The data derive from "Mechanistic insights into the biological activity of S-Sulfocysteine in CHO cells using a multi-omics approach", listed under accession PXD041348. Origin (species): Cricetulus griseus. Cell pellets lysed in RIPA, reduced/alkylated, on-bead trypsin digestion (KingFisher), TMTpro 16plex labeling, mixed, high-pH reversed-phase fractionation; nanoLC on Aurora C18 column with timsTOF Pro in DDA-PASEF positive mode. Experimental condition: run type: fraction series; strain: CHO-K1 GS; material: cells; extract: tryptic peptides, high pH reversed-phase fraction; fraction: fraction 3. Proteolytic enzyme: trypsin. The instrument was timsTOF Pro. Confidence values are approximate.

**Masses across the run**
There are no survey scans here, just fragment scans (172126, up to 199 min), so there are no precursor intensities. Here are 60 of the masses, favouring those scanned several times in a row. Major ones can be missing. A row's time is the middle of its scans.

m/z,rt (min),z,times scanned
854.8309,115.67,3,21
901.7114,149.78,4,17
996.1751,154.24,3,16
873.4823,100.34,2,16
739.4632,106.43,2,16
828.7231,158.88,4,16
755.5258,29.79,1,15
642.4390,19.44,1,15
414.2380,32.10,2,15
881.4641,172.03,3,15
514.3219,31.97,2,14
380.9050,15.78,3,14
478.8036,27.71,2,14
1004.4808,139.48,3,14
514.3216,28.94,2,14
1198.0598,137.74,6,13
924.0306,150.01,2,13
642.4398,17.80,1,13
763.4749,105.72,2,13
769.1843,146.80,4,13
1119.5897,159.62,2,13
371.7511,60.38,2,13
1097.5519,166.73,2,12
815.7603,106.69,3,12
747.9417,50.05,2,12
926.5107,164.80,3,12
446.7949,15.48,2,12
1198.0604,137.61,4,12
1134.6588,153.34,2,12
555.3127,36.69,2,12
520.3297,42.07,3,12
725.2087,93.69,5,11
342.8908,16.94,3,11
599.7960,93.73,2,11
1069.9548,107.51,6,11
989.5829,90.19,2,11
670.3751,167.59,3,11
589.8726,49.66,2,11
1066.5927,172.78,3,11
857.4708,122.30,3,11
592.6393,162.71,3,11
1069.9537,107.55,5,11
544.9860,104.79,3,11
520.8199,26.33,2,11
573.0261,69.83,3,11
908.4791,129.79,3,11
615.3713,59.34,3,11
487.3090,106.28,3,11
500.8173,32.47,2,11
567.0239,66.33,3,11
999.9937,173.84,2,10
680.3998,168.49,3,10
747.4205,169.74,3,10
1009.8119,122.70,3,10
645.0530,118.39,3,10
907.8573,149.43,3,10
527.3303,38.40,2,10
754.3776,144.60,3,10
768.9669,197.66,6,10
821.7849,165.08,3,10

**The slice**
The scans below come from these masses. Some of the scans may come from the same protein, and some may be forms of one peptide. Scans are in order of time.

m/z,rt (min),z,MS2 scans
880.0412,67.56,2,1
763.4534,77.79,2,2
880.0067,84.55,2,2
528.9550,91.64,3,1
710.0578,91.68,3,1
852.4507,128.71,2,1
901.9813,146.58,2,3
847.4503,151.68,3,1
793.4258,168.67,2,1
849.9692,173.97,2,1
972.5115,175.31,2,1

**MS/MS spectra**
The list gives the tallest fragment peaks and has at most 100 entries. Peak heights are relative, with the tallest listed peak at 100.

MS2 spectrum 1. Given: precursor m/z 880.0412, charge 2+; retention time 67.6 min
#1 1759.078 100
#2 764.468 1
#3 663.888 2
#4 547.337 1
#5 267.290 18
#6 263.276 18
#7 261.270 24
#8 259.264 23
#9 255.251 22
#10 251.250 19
Proposed peptide: (tmtpro)-LEK(tmtpro)EEAK(tmtpro)
Estimated confidence: 60%
From: cAMP-dependent protein kinase type I-alpha regulatory subunit (Prkar1a, G3H853), if the peptide is right
Marked peaks:
b2: 547.337
parent: 1759.078

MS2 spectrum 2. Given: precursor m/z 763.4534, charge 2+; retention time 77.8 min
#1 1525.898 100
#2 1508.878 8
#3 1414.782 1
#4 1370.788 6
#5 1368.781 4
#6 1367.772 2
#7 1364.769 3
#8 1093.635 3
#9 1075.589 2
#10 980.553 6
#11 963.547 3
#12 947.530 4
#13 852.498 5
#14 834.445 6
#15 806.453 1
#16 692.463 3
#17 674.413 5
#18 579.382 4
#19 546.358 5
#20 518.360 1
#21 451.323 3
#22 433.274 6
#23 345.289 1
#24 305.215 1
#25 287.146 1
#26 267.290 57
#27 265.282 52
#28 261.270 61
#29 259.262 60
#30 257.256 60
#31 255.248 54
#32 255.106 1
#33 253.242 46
Proposed peptide: (tmtpro)-QIQC(cam)LQK(tmtpro)
Estimated confidence: 90%
From: cAMP-dependent protein kinase type I-alpha regulatory subunit (Prkar1a, G3H853)
Marked peaks:
y1: 451.323
y2: 579.382
y3: 692.463
y4: 852.498
y5: 980.553
y6: 1093.635
b1: 433.274
b2: 546.358
b3: 674.413
b4: 834.445
b5: 947.530
b6: 1075.589
a2: 518.360
a4: 806.453
parent: 1525.898
cleaved tag: 305.215

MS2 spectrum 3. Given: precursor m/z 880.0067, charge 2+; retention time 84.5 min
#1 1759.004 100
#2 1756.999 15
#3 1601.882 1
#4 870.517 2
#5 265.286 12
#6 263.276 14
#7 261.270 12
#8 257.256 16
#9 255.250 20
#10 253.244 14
Proposed peptide: (tmtpro)-STTGNTSLLEK(tmtpro)
Estimated confidence: 60%
From: Nucleolar protein 8 (Nol8, G3HP25), if the peptide is right
Marked peaks:
parent: 1759.004

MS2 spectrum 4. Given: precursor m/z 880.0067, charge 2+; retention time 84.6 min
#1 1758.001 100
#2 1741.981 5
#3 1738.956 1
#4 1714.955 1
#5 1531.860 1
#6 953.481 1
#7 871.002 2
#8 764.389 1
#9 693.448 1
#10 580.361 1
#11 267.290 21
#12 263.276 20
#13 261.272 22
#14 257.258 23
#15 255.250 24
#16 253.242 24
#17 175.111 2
Proposed peptide: (tmtpro)-STTGNTSLLEK(tmtpro)
Estimated confidence: 90%
From: Nucleolar protein 8 (Nol8, G3HP25)
Marked peaks:
y2: 580.361
y3: 693.448
b7: 953.481
parent-18^2: 871.002

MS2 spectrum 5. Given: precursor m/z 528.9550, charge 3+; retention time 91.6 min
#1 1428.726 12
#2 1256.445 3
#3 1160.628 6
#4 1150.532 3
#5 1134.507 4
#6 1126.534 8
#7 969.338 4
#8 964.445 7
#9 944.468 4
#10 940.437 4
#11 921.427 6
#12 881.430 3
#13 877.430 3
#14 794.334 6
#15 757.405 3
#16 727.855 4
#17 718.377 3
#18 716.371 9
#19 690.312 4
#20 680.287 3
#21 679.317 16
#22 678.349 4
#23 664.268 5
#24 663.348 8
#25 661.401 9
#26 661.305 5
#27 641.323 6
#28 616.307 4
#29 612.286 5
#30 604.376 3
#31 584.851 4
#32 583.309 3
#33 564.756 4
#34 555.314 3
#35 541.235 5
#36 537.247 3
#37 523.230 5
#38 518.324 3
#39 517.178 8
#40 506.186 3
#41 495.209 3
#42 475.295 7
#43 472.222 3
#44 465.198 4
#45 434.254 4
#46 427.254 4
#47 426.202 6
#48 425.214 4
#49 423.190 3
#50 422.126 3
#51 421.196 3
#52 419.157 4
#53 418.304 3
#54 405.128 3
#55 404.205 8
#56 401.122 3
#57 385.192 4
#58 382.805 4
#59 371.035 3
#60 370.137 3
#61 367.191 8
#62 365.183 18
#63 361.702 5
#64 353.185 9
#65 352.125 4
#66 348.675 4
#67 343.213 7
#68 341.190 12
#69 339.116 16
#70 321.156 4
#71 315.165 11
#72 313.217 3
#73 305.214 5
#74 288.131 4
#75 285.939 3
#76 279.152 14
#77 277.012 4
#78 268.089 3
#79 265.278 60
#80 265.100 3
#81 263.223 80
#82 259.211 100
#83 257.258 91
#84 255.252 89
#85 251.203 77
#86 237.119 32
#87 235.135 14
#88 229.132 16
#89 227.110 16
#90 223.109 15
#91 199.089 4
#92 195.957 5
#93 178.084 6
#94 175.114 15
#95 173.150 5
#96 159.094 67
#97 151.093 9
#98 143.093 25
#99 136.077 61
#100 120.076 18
Proposed peptide: (tmtpro)-LWGIDRDSYR
Estimated confidence: 98%
From: cAMP-dependent protein kinase type I-alpha regulatory subunit (Prkar1a, G3H853)
Marked peaks:
y3: 425.214
y5^2: 348.675
b1: 418.304
b2: 604.376
b3: 661.401
b7: 1160.628
y2-17: 321.156
y5-17: 679.317
y6-17: 794.334
y8-17: 964.445
y9-17: 1150.532
imm Y: 136.077
imm W: 159.094
cleaved tag: 305.214

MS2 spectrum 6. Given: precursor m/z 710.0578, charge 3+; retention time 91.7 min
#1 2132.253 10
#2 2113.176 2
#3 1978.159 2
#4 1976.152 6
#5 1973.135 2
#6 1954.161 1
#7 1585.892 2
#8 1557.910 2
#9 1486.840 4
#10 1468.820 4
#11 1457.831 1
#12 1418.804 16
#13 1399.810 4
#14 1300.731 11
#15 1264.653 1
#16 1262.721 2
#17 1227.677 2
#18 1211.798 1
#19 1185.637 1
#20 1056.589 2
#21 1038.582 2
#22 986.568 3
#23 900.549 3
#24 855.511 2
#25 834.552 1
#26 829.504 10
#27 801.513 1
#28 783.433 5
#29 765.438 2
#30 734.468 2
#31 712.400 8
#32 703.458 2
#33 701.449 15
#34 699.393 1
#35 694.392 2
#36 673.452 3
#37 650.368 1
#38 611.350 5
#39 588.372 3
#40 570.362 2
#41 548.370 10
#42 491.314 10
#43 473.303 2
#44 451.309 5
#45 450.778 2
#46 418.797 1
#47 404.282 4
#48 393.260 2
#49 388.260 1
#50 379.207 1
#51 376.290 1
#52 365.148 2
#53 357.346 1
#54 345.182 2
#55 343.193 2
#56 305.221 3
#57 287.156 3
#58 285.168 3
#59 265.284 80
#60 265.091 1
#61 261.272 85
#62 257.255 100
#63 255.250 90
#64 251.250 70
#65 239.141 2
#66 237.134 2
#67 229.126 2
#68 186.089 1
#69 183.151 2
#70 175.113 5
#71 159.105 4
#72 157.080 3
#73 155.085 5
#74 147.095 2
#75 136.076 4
Proposed peptide: (tmtpro)-VSPLQASSEAAATC(cam)K(tmtpro)
Estimated confidence: 90%
From: Gamma-interferon-inducible lysosomal thiol reductase (I79_005109, G3H4A9)
Marked peaks:
y2: 611.350
y3: 712.400
y4: 783.433
b1: 404.282
b2: 491.314
b3: 588.372
b4: 701.449
b5: 829.504
b6: 900.549
y3-18: 694.392
b2-18: 473.303
b3-18: 570.362
b8-18: 1056.589
b9-18: 1185.637
a1: 376.290
a4: 673.452
a5: 801.513

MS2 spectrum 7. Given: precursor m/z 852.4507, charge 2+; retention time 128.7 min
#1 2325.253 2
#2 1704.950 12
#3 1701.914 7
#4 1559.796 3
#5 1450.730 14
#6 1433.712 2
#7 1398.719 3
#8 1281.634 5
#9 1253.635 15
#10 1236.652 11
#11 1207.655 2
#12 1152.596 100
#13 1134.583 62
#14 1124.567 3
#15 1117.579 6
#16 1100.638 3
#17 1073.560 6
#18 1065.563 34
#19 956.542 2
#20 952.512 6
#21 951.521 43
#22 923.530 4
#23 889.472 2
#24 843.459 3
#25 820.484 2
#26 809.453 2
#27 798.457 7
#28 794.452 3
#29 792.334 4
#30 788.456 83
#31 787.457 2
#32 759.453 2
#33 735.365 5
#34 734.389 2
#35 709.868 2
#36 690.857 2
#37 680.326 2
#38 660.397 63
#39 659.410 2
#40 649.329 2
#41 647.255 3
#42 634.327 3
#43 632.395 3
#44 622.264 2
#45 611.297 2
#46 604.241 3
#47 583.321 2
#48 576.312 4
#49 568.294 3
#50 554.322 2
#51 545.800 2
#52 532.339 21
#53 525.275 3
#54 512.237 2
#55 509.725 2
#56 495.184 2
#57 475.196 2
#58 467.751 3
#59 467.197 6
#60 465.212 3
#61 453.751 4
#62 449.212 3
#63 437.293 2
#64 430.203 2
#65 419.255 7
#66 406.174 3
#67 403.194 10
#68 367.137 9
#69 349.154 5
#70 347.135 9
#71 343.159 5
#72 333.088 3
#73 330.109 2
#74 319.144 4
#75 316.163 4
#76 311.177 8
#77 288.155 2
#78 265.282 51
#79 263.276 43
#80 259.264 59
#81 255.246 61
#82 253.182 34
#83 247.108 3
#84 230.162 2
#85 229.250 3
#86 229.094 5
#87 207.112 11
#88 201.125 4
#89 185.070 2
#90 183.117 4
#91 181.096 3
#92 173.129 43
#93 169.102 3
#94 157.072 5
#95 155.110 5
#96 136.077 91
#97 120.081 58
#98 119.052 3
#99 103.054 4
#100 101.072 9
Proposed peptide: (tmtpro)-NIQQYNSFVSLS
Estimated confidence: 99%
From: cAMP-dependent protein kinase type I-alpha regulatory subunit (Prkar1a, G3H853)
Marked peaks:
b1: 419.255
b2: 532.339
b3: 660.397
b4: 788.456
b5: 951.521
b6: 1065.563
b7: 1152.596
b9: 1398.719
y2-18: 201.125
y3-18: 288.155
y7-18: 735.365
b7-18: 1134.583
b8-18: 1281.634
a3: 632.395
imm Q: 101.072
imm F: 120.081
imm Y: 136.077

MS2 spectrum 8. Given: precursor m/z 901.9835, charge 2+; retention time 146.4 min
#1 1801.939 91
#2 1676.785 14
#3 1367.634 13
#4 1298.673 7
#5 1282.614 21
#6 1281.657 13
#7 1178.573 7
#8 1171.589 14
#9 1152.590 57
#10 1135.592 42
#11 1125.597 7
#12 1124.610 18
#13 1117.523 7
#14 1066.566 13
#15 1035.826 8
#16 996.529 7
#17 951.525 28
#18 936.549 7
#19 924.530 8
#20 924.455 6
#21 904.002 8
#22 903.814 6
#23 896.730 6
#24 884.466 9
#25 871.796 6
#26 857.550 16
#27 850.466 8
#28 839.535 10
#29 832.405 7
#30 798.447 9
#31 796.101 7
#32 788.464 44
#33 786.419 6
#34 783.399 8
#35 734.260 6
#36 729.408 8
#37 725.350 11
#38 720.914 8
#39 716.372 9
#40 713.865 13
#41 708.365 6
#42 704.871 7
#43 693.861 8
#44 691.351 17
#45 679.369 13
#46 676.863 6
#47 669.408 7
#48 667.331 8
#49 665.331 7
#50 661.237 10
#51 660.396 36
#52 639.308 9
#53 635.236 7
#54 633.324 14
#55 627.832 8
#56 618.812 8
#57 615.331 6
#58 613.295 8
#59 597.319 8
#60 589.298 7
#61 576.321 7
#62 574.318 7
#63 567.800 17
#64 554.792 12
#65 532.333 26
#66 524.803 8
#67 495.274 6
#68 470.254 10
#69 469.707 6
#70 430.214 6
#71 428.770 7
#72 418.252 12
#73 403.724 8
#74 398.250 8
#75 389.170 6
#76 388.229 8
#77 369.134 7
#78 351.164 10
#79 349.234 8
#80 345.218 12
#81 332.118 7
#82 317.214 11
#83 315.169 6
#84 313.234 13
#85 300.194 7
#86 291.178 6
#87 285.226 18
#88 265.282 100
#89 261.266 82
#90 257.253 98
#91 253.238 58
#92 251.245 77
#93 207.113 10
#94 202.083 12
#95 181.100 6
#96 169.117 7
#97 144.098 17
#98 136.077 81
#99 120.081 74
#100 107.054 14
Relative to scan 7, the neutral mass is about 99.07 Da heavier. The peaks in common include that scan's b2, b3, b4, b5 and b7.
Proposed peptide: (tmtpro)-NIQQYNSFVSLSV
Estimated confidence: 90%
From: cAMP-dependent protein kinase type I-alpha regulatory subunit (Prkar1a, G3H853)
Marked peaks:
b2: 532.333
b3: 660.396
b4: 788.464
b5: 951.525
b7: 1152.590
y3-18: 300.194
b7-17: 1135.592
b8-18: 1281.657
b8-17: 1282.614
imm F: 120.081
imm Y: 136.077

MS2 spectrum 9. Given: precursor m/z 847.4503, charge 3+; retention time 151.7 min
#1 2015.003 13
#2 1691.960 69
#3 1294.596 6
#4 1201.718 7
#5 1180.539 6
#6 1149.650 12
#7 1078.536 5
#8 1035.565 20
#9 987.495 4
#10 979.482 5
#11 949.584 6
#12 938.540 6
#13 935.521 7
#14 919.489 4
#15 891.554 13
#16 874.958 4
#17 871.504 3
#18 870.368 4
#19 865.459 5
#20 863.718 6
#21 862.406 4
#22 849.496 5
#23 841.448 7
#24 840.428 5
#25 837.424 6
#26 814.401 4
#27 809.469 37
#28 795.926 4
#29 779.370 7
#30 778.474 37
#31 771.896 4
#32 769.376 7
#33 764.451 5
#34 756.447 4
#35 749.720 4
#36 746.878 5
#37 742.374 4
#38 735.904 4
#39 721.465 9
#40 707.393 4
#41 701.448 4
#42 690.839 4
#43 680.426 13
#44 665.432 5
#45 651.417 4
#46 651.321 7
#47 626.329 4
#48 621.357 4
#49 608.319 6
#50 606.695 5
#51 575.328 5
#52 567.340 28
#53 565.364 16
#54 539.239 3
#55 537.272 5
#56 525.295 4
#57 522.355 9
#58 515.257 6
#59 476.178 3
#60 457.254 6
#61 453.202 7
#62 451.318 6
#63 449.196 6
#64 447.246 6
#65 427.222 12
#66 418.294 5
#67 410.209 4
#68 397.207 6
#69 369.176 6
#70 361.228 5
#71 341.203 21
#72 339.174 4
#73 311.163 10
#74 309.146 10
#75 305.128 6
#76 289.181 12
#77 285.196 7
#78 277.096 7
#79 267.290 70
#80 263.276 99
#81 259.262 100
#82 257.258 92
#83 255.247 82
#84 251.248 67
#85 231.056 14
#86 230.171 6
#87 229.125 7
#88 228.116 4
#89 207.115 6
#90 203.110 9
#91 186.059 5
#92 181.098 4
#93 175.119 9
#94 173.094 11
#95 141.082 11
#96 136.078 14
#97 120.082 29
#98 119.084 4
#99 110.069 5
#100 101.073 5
Proposed peptide: (tmtpro)-LFVGGLGQGISEADLQNQFSR
Estimated confidence: 90%
From: Nucleolar protein 8 (Nol8, G3HP25)
Marked peaks:
y1: 175.119
y4: 537.272
y5: 651.321
y6: 779.370
y9: 1078.536
y11: 1294.596
b1: 418.294
b2: 565.364
b4: 721.465
b5: 778.474
b6: 891.554
y19-18^2: 979.482
parent-18^3: 841.448
imm F: 120.082

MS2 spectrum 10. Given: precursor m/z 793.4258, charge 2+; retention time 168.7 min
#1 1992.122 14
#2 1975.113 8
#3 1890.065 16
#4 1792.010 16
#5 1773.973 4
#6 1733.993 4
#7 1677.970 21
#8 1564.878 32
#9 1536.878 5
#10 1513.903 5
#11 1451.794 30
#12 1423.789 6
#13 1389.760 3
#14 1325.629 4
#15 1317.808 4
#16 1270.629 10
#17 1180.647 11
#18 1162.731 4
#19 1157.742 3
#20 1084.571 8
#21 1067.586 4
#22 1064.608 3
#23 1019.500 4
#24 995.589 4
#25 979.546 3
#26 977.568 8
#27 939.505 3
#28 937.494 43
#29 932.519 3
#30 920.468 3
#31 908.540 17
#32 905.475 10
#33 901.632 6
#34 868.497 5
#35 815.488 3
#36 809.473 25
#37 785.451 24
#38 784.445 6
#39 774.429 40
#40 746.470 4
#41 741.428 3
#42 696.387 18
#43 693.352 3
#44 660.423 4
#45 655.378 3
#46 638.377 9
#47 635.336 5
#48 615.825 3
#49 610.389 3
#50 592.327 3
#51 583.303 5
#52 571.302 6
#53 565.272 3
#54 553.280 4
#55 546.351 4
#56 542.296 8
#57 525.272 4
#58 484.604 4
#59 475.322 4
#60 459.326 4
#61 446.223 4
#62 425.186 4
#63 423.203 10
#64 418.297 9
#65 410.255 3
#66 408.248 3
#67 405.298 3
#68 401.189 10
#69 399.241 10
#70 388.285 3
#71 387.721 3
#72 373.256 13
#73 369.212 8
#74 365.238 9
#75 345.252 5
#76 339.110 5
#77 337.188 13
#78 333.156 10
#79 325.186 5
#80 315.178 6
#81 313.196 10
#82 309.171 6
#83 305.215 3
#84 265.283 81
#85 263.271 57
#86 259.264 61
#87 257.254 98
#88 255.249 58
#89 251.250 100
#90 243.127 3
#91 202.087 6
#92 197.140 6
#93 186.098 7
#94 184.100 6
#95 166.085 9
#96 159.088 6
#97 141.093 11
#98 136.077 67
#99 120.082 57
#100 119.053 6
Proposed peptide: (tmtpro)-LGPSDYFGEIAL
Estimated confidence: 50%
From: cAMP-dependent protein kinase type I-alpha regulatory subunit (Prkar1a, G3H853), if the peptide is right
Marked peaks:
b1: 418.297
b2: 475.322
b5: 774.429
b6: 937.494
b7: 1084.571
b9: 1270.629
imm F: 120.082
imm Y: 136.077
cleaved tag: 305.215

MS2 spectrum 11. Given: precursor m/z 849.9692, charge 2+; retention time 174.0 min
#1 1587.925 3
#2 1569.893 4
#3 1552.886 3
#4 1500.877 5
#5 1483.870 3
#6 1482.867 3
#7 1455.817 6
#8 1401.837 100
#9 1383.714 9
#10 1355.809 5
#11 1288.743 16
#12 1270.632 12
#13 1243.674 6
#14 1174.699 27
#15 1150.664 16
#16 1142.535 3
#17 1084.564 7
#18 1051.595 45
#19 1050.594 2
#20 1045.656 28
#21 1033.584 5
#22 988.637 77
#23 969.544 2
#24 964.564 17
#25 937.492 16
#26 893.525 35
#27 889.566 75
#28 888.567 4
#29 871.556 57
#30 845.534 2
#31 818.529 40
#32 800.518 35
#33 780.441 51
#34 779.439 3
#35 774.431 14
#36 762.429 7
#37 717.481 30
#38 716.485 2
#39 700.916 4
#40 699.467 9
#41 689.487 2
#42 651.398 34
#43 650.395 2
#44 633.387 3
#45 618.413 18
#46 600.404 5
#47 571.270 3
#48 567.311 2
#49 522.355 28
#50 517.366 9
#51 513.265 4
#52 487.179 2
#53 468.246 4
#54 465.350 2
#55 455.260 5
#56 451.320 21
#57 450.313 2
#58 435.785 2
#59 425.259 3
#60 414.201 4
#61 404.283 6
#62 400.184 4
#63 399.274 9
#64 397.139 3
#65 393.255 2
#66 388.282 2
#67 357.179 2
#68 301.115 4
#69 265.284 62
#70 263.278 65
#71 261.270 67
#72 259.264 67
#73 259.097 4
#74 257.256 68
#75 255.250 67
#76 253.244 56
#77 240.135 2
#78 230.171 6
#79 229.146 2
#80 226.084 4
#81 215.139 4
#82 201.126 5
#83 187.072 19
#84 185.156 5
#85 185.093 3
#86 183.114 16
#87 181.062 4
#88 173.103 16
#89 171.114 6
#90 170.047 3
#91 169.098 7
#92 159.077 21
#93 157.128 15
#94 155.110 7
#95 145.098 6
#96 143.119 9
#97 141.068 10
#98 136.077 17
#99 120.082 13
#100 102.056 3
Proposed peptide: unassigned

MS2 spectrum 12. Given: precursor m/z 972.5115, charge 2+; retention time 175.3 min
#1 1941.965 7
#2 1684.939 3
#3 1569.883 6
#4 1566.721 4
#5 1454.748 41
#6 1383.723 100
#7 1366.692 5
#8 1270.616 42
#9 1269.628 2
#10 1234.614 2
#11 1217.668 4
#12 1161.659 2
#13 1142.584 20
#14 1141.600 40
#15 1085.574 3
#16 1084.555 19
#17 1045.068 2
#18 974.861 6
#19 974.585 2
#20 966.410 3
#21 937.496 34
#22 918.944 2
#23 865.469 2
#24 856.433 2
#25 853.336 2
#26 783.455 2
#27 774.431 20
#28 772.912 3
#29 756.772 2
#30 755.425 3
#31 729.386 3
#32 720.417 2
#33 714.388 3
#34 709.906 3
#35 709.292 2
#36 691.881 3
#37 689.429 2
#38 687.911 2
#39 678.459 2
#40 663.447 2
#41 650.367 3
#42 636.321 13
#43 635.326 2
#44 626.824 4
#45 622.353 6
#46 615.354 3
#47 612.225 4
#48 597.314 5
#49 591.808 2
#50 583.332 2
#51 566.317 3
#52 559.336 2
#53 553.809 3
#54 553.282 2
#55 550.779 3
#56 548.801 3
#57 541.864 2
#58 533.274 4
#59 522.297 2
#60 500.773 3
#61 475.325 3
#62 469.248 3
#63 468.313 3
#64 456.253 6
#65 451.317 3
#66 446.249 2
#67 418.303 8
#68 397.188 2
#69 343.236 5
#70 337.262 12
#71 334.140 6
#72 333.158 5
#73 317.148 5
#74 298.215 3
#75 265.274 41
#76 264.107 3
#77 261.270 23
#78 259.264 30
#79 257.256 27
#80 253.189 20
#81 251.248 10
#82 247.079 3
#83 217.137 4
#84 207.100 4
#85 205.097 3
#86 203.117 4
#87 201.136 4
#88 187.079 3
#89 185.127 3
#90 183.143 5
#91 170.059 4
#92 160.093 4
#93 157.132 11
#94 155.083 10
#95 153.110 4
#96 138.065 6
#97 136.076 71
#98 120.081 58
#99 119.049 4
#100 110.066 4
Proposed peptide: (tmtpro)-LGPSDYFGEIALLMN
Estimated confidence: 95%
From: cAMP-dependent protein kinase type I-alpha regulatory subunit (Prkar1a, G3H853)
Marked peaks:
b1: 418.303
b2: 475.325
b5: 774.431
b6: 937.496
b7: 1084.555
b8: 1141.600
b9: 1270.616
b10: 1383.723
b11: 1454.748
y2-17: 247.079
int(GP): 155.083
int(IA-28): 157.132
int(IA): 185.127
int(FG): 205.097
int(IAL): 298.215
int(FGE): 334.140
imm F: 120.081
imm Y: 136.076

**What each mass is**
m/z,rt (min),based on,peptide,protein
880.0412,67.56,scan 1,(tmtpro)-LEK(tmtpro)EEAK(tmtpro) (uncertain),"Prkar1a, if the peptide is right"
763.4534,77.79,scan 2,(tmtpro)-QIQC(cam)LQK(tmtpro),Prkar1a
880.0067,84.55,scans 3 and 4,(tmtpro)-STTGNTSLLEK(tmtpro),Nol8
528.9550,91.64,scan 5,(tmtpro)-LWGIDRDSYR,Prkar1a
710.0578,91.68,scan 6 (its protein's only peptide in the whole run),(tmtpro)-VSPLQASSEAAATC(cam)K(tmtpro),Gamma-interferon-inducible lysosomal thiol reductase (G3H4A9) (rests on one peptide)
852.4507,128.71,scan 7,(tmtpro)-NIQQYNSFVSLS,Prkar1a
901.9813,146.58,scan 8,(tmtpro)-NIQQYNSFVSLSV,Prkar1a
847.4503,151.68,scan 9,(tmtpro)-LFVGGLGQGISEADLQNQFSR,Nol8
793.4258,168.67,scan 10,(tmtpro)-LGPSDYFGEIAL (only a guess),"Prkar1a, if the peptide is right"
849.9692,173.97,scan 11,not assigned,-
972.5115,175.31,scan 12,(tmtpro)-LGPSDYFGEIALLMN,Prkar1a

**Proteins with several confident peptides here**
- Scans 2, 5, 7, 8 and 12: 5 peptides of cAMP-dependent protein kinase type I-alpha regulatory subunit (Prkar1a, G3H853). These scans cover residues 64-70, 223-232, 318-332 and 369-381 of its 381 residues. Scans 1 and 10 may belong here too.
- Scans 4 and 9: 2 peptides of Nucleolar protein 8 (Nol8, G3HP25). These scans cover residues 10-30 and 109-119 of its 1158 residues. Scan 3 may belong here too.